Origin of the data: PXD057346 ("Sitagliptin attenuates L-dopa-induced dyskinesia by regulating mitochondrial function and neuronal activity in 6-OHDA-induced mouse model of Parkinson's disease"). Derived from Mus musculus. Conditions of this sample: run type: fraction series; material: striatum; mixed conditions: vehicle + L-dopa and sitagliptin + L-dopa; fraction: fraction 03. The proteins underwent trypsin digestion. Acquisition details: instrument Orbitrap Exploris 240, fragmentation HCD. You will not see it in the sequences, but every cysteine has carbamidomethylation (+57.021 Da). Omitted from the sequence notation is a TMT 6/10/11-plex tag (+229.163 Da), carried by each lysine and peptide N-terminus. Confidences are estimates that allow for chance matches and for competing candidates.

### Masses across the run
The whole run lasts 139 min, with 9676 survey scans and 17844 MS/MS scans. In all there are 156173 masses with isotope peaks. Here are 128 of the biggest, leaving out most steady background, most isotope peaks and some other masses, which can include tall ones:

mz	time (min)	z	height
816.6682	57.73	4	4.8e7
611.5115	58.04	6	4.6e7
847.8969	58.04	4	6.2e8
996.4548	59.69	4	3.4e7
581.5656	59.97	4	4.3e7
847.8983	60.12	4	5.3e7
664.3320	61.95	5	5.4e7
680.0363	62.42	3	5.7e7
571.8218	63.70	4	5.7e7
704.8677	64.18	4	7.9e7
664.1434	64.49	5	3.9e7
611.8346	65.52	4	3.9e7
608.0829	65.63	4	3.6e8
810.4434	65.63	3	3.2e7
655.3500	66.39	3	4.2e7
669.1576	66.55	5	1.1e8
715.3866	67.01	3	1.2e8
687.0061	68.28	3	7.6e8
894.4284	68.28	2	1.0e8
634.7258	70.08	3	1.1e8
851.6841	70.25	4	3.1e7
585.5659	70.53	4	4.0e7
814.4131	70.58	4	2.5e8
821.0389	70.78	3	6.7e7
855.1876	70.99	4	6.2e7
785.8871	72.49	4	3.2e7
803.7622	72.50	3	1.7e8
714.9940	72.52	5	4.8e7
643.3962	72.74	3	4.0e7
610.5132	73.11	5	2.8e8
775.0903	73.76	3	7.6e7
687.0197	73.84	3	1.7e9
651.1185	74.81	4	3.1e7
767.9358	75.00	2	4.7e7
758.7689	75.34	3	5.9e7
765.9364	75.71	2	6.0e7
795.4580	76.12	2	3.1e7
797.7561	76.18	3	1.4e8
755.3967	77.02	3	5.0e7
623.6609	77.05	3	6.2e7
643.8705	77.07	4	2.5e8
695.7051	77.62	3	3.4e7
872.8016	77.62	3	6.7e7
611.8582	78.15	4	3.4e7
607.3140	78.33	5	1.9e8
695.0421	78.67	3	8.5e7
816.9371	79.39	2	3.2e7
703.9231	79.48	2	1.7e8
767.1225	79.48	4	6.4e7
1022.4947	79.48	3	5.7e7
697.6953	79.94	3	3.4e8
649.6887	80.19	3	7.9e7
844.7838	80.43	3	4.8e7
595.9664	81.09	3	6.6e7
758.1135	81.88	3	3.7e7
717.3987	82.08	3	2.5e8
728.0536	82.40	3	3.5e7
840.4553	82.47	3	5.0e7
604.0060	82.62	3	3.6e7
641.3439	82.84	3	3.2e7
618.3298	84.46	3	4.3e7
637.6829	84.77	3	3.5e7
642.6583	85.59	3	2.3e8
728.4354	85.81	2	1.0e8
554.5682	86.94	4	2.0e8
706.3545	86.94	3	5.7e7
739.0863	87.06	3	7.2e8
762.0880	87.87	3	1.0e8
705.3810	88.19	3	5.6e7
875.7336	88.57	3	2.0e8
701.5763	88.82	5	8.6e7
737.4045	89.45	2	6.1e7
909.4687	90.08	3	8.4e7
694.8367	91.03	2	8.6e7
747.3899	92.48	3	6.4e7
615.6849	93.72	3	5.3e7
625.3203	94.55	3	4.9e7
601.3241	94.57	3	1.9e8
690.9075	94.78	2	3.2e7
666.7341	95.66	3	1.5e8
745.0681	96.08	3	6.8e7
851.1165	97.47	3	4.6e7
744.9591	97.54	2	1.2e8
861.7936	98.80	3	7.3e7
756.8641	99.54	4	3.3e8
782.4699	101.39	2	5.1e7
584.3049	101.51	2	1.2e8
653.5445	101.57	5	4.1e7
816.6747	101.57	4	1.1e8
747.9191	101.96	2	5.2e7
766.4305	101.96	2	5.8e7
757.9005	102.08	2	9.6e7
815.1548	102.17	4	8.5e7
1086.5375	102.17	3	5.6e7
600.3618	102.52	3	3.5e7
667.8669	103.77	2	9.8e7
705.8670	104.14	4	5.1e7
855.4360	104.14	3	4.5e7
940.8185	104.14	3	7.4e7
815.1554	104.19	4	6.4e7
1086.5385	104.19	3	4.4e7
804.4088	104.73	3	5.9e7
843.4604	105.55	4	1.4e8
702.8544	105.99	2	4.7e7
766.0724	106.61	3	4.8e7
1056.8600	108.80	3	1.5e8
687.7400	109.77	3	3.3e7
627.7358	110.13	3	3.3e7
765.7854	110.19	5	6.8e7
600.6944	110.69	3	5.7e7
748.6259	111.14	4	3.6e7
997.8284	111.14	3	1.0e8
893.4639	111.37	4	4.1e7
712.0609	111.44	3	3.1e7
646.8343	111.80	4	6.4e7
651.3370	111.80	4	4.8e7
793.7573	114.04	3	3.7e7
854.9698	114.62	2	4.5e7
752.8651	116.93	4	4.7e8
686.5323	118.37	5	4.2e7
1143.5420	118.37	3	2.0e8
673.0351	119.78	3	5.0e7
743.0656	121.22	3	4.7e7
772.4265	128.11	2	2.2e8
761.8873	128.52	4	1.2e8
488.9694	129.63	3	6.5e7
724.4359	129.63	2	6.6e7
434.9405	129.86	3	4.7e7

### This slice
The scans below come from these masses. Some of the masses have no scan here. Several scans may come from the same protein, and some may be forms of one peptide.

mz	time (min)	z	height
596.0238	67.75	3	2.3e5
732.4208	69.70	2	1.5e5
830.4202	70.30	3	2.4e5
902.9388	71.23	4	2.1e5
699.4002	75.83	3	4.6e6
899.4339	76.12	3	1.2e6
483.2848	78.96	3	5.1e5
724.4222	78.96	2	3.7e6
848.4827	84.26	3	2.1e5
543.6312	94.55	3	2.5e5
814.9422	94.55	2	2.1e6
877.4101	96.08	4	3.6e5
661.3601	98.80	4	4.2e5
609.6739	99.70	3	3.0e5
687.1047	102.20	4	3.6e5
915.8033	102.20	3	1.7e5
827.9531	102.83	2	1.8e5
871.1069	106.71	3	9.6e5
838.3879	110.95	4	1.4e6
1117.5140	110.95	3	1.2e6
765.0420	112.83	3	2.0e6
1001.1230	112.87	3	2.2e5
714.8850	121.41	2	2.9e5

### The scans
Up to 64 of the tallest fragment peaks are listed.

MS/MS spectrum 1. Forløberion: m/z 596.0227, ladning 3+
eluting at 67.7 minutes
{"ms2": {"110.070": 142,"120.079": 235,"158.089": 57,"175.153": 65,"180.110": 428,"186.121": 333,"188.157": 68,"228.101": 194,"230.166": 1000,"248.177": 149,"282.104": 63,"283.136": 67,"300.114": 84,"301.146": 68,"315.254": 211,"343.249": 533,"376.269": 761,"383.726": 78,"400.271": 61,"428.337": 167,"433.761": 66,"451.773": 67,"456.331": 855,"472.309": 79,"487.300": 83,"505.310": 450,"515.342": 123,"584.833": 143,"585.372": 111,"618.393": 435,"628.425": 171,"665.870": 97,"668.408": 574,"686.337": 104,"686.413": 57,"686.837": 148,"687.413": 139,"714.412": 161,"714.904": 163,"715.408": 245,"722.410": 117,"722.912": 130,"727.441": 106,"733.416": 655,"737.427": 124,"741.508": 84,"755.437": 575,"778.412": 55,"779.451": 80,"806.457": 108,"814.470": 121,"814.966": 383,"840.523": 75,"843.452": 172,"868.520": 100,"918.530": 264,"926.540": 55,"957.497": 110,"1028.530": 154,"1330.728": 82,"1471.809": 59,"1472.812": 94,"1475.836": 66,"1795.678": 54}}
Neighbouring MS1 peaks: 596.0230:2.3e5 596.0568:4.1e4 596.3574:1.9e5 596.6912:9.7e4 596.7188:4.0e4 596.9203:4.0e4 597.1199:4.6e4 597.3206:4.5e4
Likeliest peptide: LLEEENALLRK, 99%
Annotated peaks:
ion	m/z
whole tag	230.166
a1	315.254
b1	343.249
y1	376.269
a2	428.337
b2	456.331
y6(2+)	472.309
y2-NH3	515.342
b3	585.372
y3-NH3	628.425
y9(2+)	665.870
a4	686.413
b4	714.412
y10(2+)	722.410
y10(2+) 13C	722.912
y4-NH3	741.508
b5	843.452
b6	957.497
b7	1028.530
y9	1330.728

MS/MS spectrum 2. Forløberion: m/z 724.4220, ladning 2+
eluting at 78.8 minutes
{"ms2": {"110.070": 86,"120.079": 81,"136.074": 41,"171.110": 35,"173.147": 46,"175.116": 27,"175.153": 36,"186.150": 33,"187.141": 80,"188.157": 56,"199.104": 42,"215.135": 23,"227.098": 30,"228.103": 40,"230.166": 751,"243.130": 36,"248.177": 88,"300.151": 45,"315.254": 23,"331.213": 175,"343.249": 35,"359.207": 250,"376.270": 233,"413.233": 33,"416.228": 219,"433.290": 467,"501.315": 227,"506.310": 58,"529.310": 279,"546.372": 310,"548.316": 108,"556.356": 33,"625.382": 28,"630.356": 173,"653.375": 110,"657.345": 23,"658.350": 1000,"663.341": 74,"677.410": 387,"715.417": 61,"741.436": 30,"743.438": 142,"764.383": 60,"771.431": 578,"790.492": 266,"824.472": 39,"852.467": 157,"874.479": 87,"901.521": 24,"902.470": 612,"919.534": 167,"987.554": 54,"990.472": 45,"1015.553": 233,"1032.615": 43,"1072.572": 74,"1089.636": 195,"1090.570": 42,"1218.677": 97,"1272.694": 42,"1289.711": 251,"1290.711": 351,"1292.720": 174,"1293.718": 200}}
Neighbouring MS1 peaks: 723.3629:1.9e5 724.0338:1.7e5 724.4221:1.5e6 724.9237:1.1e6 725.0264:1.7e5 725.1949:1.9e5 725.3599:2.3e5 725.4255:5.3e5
Likeliest peptide: EGLEIMIGK, 99%
Annotated peaks:
ion	m/z
internal GL	171.110
internal LE-CO	215.135
whole tag	230.166
internal LE	243.130
internal GLE	300.151
a1	331.213
b1	359.207
y1	376.270
internal GLEI	413.233
b2	416.228
y2	433.290
a3	501.315
b3	529.310
y3	546.372
a4	630.356
b4	658.350
y4	677.410
prec-H2O(2+)	715.417
a5	743.438
b5	771.431
y5	790.492
a6	874.479
y6-H2O	901.521
b6	902.470
y6	919.534
a7	987.554
b7	1015.553
y7	1032.615
b8	1072.572
y8	1089.636

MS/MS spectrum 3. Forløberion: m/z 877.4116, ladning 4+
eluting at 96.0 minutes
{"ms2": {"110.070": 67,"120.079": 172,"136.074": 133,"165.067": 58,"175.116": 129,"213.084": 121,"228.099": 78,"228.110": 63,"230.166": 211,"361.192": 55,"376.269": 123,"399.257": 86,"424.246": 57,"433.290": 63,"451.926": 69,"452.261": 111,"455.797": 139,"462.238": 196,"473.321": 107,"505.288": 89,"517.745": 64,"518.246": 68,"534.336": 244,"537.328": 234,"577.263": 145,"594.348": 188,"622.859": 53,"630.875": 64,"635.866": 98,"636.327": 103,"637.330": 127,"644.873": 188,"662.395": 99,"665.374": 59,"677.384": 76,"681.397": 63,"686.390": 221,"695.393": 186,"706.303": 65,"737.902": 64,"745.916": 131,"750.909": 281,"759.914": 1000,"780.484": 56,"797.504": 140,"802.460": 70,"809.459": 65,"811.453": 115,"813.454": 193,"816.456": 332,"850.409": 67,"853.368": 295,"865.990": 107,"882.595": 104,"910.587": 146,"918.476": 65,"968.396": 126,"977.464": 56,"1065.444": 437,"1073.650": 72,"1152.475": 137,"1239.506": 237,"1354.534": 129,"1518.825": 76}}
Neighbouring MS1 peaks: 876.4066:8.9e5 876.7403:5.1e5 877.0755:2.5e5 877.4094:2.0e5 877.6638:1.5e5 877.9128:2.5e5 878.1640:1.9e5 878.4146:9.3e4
Likeliest peptide: RAVLAGIYNTTELVM(ox)M(ox)QDSSPDFEDTWR, 99%
Annotated peaks:
ion	m/z
Imm-F	120.079
Imm-Y	136.074
y1	175.116
internal PD	213.084
whole tag	230.166
y2	361.192
b6(2+)	399.257
b7(2+)	455.797
y3	462.238
b8(2+)	537.328
y4	577.263
b9(2+)	594.348
b10-H2O(2+)	635.866
b10(2+)	644.873
b11-H2O(2+)	686.390
b11(2+)	695.393
y5	706.303
b12-H2O(2+)	750.909
b12(2+)	759.914
b6-NH3	780.484
b6	797.504
b13(2+)	816.456
y6	853.368
b14(2+)	865.990
a7	882.595
b7	910.587
y7	968.396
y8	1065.444
b8	1073.650
y9	1152.475
y10	1239.506
y11	1354.534
b12	1518.825

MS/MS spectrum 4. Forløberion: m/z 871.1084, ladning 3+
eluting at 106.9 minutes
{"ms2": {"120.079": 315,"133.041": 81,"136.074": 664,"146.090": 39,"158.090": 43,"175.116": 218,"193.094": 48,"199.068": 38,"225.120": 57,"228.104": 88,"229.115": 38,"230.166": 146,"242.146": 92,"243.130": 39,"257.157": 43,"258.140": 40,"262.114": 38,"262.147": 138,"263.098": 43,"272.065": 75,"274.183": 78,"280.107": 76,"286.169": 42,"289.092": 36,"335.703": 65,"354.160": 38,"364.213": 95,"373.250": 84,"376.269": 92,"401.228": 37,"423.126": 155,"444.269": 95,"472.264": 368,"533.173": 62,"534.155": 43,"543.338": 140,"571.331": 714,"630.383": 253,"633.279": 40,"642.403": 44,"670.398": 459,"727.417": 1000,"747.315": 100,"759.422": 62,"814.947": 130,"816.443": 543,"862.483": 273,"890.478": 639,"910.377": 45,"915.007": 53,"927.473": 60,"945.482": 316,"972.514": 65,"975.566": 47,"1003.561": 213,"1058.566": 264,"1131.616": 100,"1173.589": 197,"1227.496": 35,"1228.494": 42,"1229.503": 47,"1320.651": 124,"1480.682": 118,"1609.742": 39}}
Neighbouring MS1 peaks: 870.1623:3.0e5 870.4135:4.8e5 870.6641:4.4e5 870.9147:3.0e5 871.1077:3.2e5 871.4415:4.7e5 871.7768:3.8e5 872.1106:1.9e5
Likeliest peptide: GNAVVGYLQCFDLEGESGLVVR, 99%
Annotated peaks:
ion	m/z
Imm-F	120.079
Imm-C(cam)	133.041
Imm-Y	136.074
y1-NH3	158.090
y1	175.116
internal LE-H2O	225.120
internal DL	229.115
whole tag	230.166
internal LQ	242.146
internal LE	243.130
y2-NH3	257.157
internal SGL	258.140
internal FD	263.098
y2	274.183
internal QC	289.092
y3	373.250
b2	401.228
internal CFD	423.126
a3	444.269
b3	472.264
a4	543.338
b4	571.331
y6	630.383
a5	642.403
b5	670.398
b6	727.417
y7	759.422
y8	816.443
a7	862.483
b7	890.478
y9-H2O	927.473
y9	945.482
a8	975.566
b8	1003.561
y10	1058.566
b9	1131.616
y11	1173.589
y12	1320.651
y13	1480.682
Looks chimeric with: CNENYTTDFIFNLYSEEGKGIFDSR (4+), giving y2 262.147, b3 633.279, b4 747.315, b5 910.377, b8 1227.496

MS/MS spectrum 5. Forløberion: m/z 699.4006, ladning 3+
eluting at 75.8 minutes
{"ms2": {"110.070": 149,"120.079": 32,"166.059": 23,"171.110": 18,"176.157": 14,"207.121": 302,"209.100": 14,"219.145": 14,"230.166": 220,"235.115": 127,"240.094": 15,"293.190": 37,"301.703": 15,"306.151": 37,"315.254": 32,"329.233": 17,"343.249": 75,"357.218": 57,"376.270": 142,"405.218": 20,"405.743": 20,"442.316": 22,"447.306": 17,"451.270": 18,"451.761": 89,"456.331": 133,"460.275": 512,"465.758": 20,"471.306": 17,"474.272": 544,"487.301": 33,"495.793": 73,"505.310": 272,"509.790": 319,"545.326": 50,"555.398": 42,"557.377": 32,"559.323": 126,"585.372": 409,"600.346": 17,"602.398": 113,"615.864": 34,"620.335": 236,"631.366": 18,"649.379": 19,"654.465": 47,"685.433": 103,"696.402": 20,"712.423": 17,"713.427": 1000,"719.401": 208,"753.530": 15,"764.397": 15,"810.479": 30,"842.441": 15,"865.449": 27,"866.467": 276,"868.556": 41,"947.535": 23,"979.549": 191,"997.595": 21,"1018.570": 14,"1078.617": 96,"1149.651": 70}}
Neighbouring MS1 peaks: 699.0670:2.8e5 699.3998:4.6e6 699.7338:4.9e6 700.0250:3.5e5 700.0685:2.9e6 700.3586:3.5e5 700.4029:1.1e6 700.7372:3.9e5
Likeliest peptide: ILEQPHAVLFVDEK, 99%
Annotated peaks:
ion	m/z
Imm-H	110.070
Imm-F	120.079
internal AV	171.110
internal PH-CO	207.121
internal HA	209.100
whole tag	230.166
internal PH	235.115
internal PHA	306.151
a1	315.254
b1	343.249
y1	376.270
internal PHAV	405.218
b2	456.331
b6-NH3(2+)	465.758
b6(2+)	474.272
y2-H2O	487.301
y2	505.310
b7(2+)	509.790
a3	557.377
b8(2+)	559.323
b3	585.372
b9(2+)	615.864
y3	620.335
a4	685.433
b4-NH3	696.402
b4	713.427
y4	719.401
b5	810.479
y5	866.467
b6	947.535
y6	979.549
b7	1018.570
y7	1078.617
y8	1149.651

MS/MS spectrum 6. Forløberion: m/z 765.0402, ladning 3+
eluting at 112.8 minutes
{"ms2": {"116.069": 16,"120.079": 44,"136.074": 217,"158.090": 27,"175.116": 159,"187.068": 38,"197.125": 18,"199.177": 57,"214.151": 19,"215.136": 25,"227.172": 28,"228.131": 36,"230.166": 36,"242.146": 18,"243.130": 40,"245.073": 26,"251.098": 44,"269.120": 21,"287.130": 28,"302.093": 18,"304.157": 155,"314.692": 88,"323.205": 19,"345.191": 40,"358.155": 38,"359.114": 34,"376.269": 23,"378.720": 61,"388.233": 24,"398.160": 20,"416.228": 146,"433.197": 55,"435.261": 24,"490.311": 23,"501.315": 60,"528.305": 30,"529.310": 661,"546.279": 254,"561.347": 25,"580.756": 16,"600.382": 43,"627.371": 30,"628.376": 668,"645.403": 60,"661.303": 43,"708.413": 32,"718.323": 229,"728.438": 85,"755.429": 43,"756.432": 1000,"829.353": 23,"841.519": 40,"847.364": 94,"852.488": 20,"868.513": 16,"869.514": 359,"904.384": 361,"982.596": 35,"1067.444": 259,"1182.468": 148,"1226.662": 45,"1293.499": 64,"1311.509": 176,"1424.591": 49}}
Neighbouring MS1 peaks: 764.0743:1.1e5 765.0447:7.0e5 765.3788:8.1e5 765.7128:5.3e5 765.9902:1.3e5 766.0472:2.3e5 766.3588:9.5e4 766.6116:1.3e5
Likeliest peptide: DALVQLIEDYGEGDIEER, 99%
Annotated peaks:
ion	m/z
Imm-Y	136.074
y1-NH3	158.090
y1	175.116
internal GE	187.068
internal LI-CO	199.177
internal QL-CO	214.151
internal IE-CO	215.136
internal LI	227.172
internal VQ	228.131
whole tag	230.166
internal QL	242.146
internal IE	243.130
internal ED	245.073
y2-NH3	287.130
internal EGD	302.093
y2	304.157
b1	345.191
internal IED	358.155
internal GEGD	359.114
a2	388.233
b2	416.228
y3	433.197
a3	501.315
b3	529.310
y4	546.279
a4	600.382
b4	628.376
y5	661.303
y6	718.323
a5	728.438
b5	756.432
y7-H2O	829.353
a6	841.519
y7	847.364
b6-NH3	852.488
b6	869.514
y8	904.384
b7	982.596
y9	1067.444
y10	1182.468
b9	1226.662
y11-H2O	1293.499
y11	1311.509
y12	1424.591

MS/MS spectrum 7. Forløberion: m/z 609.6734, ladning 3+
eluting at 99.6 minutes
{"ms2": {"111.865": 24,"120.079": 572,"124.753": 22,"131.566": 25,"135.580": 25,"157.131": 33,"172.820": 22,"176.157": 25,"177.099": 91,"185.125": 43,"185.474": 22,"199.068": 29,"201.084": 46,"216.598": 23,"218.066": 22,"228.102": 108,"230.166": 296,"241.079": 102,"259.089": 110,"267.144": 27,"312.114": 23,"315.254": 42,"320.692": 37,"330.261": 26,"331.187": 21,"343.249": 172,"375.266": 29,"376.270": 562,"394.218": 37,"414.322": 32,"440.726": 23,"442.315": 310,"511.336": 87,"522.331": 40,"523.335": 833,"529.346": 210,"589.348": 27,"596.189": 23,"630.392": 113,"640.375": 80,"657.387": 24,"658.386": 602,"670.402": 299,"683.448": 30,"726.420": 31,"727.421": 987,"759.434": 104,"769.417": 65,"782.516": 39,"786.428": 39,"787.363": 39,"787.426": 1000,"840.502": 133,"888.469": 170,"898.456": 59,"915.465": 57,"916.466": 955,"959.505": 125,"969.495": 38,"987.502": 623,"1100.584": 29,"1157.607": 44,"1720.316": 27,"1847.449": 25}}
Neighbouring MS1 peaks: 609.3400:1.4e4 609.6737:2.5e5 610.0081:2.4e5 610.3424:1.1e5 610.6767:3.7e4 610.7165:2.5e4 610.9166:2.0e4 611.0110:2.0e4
Likeliest peptide: LVSEEEALGFFK, 99%
Annotated peaks:
ion	m/z
Imm-F	120.079
internal AL-CO	157.131
internal AL	185.125
internal EA	201.084
whole tag	230.166
internal EE-H2O	241.079
internal EE	259.089
a1	315.254
b1	343.249
y1	376.270
a2	414.322
b2	442.315
b3-H2O	511.336
y2	523.335
b3	529.346
a4	630.392
b4-H2O	640.375
b4	658.386
y3	670.402
y4	727.421
a5	759.434
b5-H2O	769.417
b5	787.426
y5	840.502
a6	888.469
b6-H2O	898.456
b6	916.466
a7	959.505
b7-H2O	969.495
b7	987.502
b8	1100.584
b9	1157.607

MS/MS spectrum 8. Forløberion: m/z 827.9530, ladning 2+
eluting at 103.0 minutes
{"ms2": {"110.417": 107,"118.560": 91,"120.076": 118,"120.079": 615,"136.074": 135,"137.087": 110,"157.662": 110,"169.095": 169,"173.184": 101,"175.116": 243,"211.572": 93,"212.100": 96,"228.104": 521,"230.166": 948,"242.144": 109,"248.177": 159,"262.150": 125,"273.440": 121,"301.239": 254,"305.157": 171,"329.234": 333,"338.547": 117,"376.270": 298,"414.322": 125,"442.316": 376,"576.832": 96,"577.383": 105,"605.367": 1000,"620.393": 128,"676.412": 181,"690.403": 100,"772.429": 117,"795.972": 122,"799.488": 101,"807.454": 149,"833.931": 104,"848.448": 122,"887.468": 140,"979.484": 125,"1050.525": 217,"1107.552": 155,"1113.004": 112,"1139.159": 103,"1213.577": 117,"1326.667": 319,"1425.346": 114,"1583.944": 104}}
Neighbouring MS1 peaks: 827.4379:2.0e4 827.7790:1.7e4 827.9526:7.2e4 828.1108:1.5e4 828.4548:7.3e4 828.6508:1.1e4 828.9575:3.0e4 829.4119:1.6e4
Likeliest peptide: VIYAMAGDGLLFR, 99%
Annotated peaks:
ion	m/z
Imm-F	120.079
Imm-Y	136.074
y1	175.116
whole tag	230.166
a1	301.239
y2-NH3	305.157
b1	329.234
a2	414.322
b2	442.316
a3	577.383
y5	605.367
b4	676.412
b5	807.454
y8	848.448
y9	979.484
y10	1050.525
b9	1107.552
y11	1213.577
y12	1326.667

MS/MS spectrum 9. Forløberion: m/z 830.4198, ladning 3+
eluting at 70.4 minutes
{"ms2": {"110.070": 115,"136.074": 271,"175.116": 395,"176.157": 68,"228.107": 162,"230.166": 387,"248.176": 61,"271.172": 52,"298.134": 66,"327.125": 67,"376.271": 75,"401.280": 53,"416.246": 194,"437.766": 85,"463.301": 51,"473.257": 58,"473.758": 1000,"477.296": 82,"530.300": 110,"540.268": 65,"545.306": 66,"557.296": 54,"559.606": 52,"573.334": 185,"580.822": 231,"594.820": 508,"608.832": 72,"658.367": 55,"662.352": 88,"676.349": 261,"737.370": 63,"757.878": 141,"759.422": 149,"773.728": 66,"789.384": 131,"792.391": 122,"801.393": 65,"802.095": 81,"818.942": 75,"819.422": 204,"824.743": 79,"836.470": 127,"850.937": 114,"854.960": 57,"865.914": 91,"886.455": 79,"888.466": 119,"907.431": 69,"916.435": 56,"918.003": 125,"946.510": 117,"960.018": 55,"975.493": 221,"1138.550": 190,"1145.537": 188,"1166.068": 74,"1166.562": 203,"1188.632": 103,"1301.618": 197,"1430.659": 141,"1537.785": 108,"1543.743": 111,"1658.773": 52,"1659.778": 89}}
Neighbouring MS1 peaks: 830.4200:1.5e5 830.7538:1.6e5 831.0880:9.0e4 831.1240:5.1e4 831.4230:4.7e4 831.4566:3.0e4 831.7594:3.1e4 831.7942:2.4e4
Likeliest peptide: EKN(deam)DIEYYSETQELLR, 98%
Annotated peaks:
ion	m/z
Imm-Y	136.074
y1	175.116
whole tag	230.166
y2-NH3	271.172
y3	401.280
b3(2+)	416.246
b4(2+)	473.758
b5(2+)	530.300
b6(2+)	594.820
b7(2+)	676.349
b8(2+)	757.878
y6	759.422
b9-H2O(2+)	792.391
b9(2+)	801.393
prec-NH3(3+)	824.743
b10(2+)	865.914
y7	888.466
b11-H2O(2+)	907.431
b11(2+)	916.435
b4	946.510
y8	975.493
y9	1138.550
b6	1188.632
y10	1301.618
y11	1430.659
y12	1543.743
y13	1658.773
y13 13C	1659.778

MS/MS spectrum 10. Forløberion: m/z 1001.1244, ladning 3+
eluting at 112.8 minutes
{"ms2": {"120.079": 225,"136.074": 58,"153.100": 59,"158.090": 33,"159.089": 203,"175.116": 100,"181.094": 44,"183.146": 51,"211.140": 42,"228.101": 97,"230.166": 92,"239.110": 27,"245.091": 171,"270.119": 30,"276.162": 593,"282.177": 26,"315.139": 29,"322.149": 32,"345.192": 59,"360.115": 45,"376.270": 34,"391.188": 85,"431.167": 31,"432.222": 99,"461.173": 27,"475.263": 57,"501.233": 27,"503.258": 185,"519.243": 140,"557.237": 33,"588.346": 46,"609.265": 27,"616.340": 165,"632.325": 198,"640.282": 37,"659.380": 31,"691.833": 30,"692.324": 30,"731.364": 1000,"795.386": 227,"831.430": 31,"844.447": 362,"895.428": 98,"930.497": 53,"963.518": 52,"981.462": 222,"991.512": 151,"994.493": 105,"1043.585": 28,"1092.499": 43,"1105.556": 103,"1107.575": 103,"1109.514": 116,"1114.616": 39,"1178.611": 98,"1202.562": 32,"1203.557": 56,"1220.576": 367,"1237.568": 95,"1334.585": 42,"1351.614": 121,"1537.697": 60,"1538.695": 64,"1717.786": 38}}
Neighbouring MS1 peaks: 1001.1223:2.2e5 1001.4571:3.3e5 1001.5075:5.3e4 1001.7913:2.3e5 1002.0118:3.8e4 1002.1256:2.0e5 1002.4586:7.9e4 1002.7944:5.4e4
Likeliest peptide: DSALDLFNDPM(ox)WNQQWYLQDTR, 99%
Annotated peaks:
ion	m/z
Imm-F	120.079
Imm-Y	136.074
y1-NH3	158.090
Imm-W	159.089
y1	175.116
whole tag	230.166
internal PM(ox)	245.091
y2	276.162
internal QW	315.139
b1	345.192
internal DPM(ox)	360.115
y3	391.188
internal PM(ox)W	431.167
b2	432.222
a3	475.263
y4-H2O	501.233
b3	503.258
y4	519.243
internal WNQQ	557.237
a4	588.346
b4	616.340
y5	632.325
b5	731.364
y6	795.386
b6	844.447
a7	963.518
y7	981.462
b7	991.512
y8-NH3	1092.499
b8	1105.556
y8	1109.514
b9-H2O	1202.562
b9-NH3	1203.557
b9	1220.576
y9	1237.568
y10-NH3	1334.585
y10	1351.614
y11	1537.697
y11 13C	1538.695
y13-CH4SO	1717.786

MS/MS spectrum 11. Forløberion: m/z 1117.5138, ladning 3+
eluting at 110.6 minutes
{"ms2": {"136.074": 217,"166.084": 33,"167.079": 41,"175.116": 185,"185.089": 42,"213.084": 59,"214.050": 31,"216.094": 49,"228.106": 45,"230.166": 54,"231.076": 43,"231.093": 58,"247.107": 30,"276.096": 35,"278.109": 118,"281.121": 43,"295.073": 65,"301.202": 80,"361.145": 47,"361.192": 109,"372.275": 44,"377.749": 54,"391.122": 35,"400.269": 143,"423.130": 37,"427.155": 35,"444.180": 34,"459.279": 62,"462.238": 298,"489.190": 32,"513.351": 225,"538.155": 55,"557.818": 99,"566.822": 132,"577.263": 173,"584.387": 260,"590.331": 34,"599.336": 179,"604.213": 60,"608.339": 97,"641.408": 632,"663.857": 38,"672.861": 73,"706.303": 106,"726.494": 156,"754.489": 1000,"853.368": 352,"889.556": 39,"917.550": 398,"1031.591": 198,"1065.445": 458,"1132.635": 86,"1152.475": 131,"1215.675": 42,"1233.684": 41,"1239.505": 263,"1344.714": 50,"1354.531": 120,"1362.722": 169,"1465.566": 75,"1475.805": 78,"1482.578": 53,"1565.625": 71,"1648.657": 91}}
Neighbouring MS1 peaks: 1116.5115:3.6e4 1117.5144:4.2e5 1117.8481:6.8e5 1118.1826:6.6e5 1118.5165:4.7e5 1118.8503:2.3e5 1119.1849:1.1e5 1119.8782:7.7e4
Against scan 3, the neutral mass is about 156.10 Da lighter. Recurring here: scan 3's y3, y4, y5, y6, y8, y9, y10 and y11. Shifted by that mass: that scan's b6 to 641.408 (b5 here), b7 to 754.489 (b6 here), b8 to 917.550 (b7 here), b12 to 1362.722 (b11 here).
Likeliest peptide: AVLAGIYNTTELVM(ox)M(ox)QDSSPDFEDTWR, 99%
Annotated peaks:
ion	m/z
Imm-Y	136.074
internal SP-H2O	167.079
y1	175.116
internal SP	185.089
internal PD	213.084
internal NT	216.094
whole tag	230.166
internal TE	231.093
internal VM(ox)	247.107
internal M(ox)Q	276.096
internal YN	278.109
internal M(ox)M(ox)	295.073
b1	301.202
y2	361.192
a2	372.275
internal M(ox)QD	391.122
b2	400.269
internal M(ox)M(ox)Q	423.130
y3	462.238
internal PDFE	489.190
b3	513.351
internal M(ox)M(ox)QD	538.155
y4	577.263
b4	584.387
internal PDFED	604.213
b5	641.408
y5	706.303
a6	726.494
b6	754.489
y6	853.368
a7	889.556
b7	917.550
b8	1031.591
y8	1065.445
b9	1132.635
y9	1152.475
b10-H2O	1215.675
b10	1233.684
y10	1239.505
b11-H2O	1344.714
y11	1354.531
b11	1362.722
y12-NH3	1465.566
b12	1475.805
y12	1482.578
y13-CH4SO	1565.625

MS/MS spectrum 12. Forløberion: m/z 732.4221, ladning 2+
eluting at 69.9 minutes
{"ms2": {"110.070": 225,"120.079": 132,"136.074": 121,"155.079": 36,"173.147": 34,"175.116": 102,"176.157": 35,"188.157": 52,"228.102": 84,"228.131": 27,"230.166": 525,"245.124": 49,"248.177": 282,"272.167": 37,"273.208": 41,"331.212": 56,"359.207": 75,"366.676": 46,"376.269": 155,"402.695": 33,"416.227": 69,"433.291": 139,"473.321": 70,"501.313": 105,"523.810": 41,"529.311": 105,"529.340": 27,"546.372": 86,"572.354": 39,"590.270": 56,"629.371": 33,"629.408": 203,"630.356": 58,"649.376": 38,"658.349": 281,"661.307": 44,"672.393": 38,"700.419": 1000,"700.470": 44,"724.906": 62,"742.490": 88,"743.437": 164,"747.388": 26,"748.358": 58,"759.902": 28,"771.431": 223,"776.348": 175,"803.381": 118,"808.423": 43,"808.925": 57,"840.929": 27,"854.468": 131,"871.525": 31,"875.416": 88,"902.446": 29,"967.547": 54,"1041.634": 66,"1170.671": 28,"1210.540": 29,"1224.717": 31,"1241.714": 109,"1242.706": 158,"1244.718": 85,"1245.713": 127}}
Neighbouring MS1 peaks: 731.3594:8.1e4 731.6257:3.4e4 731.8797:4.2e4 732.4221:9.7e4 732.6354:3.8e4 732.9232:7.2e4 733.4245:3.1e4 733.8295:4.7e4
Relative to scan 2, the neutral mass is about 16.00 Da heavier. The peaks in common include scan 2's b1, b2, b3, b4, b5, y1, y2 and y3.
Likeliest peptide: EGLEIM(ox)IGK, 99%
Annotated peaks:
ion	m/z
whole tag	230.166
a1	331.212
b1	359.207
y1	376.269
b2	416.227
y2	433.291
a3	501.313
b3	529.311
y3-NH3	529.340
y3	546.372
y4-CH4SO	629.408
a4	630.356
b4	658.349
prec-CH4SO(2+)	700.419
y5-CH4SO	742.490
a5	743.437
b5	771.431
b6-CH4SO	854.468
y6-CH4SO	871.525
b7-CH4SO	967.547
y8-CH4SO	1041.634

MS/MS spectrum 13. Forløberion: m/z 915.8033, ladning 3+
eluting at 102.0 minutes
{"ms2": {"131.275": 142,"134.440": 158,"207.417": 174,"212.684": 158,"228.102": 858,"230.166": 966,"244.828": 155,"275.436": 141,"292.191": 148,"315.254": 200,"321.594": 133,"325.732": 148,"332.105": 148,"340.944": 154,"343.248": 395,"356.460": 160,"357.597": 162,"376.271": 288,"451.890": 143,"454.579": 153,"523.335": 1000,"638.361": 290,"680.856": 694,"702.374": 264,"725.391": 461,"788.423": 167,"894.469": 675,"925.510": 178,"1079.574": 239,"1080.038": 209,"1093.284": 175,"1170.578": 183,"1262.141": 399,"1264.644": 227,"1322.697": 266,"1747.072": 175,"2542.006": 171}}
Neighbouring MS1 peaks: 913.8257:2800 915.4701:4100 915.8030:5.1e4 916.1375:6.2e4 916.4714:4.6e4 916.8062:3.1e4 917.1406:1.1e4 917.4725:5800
Likeliest peptide: ISASSATRELDELM(ox)ASLSDFK, 90%
Annotated peaks:
ion	m/z
whole tag	230.166
a1	315.254
b1	343.248
y1	376.271
y2	523.335
y3	638.361
b11(2+)	680.856
y4	725.391
prec-CH4SO(3+)	894.469
y6	925.510
y8-CH4SO	1079.574

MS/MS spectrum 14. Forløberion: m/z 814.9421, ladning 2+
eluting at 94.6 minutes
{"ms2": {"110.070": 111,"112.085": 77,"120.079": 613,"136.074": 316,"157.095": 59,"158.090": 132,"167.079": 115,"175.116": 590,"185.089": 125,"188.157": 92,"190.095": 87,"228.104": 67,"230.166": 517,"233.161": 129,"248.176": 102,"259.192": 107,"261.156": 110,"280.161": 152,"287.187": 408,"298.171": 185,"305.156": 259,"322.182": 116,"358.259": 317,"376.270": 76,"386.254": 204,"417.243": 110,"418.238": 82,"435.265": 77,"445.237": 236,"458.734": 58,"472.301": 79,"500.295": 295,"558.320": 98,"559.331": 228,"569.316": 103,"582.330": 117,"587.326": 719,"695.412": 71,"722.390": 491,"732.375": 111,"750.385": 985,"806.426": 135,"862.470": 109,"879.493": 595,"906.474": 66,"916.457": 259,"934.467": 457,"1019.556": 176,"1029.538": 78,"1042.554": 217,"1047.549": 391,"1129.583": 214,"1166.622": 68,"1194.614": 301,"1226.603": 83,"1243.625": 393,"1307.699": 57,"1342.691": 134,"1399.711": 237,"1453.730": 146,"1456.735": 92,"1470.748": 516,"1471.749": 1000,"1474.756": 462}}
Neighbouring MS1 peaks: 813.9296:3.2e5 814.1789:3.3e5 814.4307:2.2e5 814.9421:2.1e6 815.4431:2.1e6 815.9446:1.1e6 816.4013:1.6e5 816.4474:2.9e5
Likeliest peptide: GVNSYPSLFIFR, 99%
Annotated peaks:
ion	m/z
Imm-R-NH3	112.085
Imm-F	120.079
Imm-Y	136.074
internal PS-CO	157.095
y1-NH3	158.090
internal PS-H2O	167.079
y1	175.116
internal PS	185.089
whole tag	230.166
internal LF-CO	233.161
a1	259.192
internal LF	261.156
internal PSL-H2O	280.161
b1	287.187
internal PSL	298.171
y2-NH3	305.156
y2	322.182
a2	358.259
b2	386.254
y3-NH3	418.238
y3	435.265
internal PSLF	445.237
a3	472.301
b3	500.295
internal PSLFI	558.320
a4	559.331
b4-H2O	569.316
y4	582.330
b4	587.326
y5	695.412
a5	722.390
b5-H2O	732.375
b5	750.385
prec-NH3(2+)	806.426
y7-NH3	862.470
y7	879.493
a7	906.474
b7-H2O	916.457
b7	934.467
a8	1019.556
b8-H2O	1029.538
y8	1042.554
b8	1047.549
y9	1129.583
a9	1166.622
b9	1194.614
y10-NH3	1226.603
y10	1243.625
b10	1307.699
y11	1342.691

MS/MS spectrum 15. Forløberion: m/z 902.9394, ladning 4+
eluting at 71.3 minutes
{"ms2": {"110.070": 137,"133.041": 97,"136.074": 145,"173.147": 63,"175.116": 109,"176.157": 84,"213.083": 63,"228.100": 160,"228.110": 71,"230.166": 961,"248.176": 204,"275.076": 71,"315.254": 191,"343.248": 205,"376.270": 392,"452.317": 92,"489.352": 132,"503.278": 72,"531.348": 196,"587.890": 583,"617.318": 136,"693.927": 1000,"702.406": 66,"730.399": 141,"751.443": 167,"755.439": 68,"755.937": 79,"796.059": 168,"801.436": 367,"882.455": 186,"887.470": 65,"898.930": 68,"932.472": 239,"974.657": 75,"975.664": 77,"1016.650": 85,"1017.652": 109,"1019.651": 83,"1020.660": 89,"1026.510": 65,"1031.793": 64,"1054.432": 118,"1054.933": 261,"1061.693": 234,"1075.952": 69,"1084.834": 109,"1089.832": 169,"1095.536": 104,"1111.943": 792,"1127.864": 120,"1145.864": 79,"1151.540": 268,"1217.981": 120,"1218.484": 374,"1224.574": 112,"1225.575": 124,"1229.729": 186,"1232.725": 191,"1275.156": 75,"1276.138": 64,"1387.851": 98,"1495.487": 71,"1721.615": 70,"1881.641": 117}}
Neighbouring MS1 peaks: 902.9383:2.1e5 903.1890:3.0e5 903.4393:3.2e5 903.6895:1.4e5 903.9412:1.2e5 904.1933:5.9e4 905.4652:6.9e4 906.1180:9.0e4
Likeliest peptide: ICGGLAMYECRECYDDPDISAGKIK, 99%
Annotated peaks:
ion	m/z
Imm-C(cam)	133.041
Imm-Y	136.074
internal DP	213.083
whole tag	230.166
internal CGG	275.076
a1	315.254
b1	343.248
y1	376.270
y4(2+)	452.317
y2	489.352
b2	503.278
y6(2+)	531.348
y7(2+)	587.890
b4	617.318
y9(2+)	693.927
a5	702.406
b5	730.399
y10(2+)	751.443
b6	801.436
b7	932.472
y5	974.657
y5 13C	975.664
y14-NH3(2+)	1026.510
b15(2+)	1054.432
b15(2+) 13C	1054.933
y6	1061.693
b8	1095.536
b16(2+)	1111.943
b18(2+)	1217.981
b9	1224.574
b9 13C	1225.575

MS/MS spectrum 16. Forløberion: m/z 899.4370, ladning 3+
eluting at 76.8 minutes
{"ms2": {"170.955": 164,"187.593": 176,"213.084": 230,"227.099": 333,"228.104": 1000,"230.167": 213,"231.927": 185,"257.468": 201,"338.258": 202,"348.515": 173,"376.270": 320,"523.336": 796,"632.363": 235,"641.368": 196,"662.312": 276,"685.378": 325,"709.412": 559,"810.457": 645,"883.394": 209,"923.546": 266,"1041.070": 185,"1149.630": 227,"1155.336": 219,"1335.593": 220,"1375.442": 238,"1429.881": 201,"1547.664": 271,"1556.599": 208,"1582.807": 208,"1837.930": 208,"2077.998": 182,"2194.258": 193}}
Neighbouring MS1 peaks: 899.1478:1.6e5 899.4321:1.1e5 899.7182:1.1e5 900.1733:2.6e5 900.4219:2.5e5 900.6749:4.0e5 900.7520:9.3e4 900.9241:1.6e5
Likeliest peptide: no reliable match

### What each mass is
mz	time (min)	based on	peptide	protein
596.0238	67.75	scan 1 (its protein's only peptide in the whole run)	LLEEENALLRK	Zc3h10 (rests on one peptide)
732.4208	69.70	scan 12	EGLEIM(ox)IGK	Cyld
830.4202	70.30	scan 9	EKN(deam)DIEYYSETQELLR	Cyld
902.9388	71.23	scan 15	ICGGLAMYECRECYDDPDISAGKIK	Cyld
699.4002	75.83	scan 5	ILEQPHAVLFVDEK	Cyld
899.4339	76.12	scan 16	unlabelled	-
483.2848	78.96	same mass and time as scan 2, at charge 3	EGLEIMIGK	Cyld
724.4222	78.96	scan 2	EGLEIMIGK	Cyld
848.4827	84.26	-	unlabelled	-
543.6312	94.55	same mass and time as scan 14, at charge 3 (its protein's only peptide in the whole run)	GVNSYPSLFIFR	Dnajc10 (rests on one peptide)
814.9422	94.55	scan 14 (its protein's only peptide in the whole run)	GVNSYPSLFIFR	Dnajc10 (rests on one peptide)
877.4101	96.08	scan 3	RAVLAGIYNTTELVM(ox)M(ox)QDSSPDFEDTWR	Coq9
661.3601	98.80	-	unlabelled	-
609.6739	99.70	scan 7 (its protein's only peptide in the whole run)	LVSEEEALGFFK	Pus7l (rests on one peptide)
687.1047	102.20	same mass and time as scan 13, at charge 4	ISASSATRELDELM(ox)ASLSDFK	Pxn
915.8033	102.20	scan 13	ISASSATRELDELM(ox)ASLSDFK	Pxn
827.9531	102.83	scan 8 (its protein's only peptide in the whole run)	VIYAMAGDGLLFR	Slc7a14 (rests on one peptide)
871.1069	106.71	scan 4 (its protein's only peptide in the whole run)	GNAVVGYLQCFDLEGESGLVVR	C2cd5 (rests on one peptide)
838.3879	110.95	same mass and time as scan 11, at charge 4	AVLAGIYNTTELVM(ox)M(ox)QDSSPDFEDTWR	Coq9
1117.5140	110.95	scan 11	AVLAGIYNTTELVM(ox)M(ox)QDSSPDFEDTWR	Coq9
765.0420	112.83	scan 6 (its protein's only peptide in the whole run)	DALVQLIEDYGEGDIEER	Purg (rests on one peptide)
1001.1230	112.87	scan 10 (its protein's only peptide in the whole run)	DSALDLFNDPM(ox)WNQQWYLQDTR	Pcsk1 (rests on one peptide)
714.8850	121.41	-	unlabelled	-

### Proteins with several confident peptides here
- Scans 2, 5, 9, 12 and 15: 4 peptides of Ubiquitin carboxyl-terminal hydrolase CYLD (Cyld, Q80TQ2). These scans cover residues 74-87, 578-586, 622-637 and 786-810 of its 952 residues.
- Scans 3 and 11: 2 peptides of Ubiquinone biosynthesis protein COQ9, mitochondrial (Coq9, Q8K1Z0). These scans cover residues 239-266 of its 313 residues.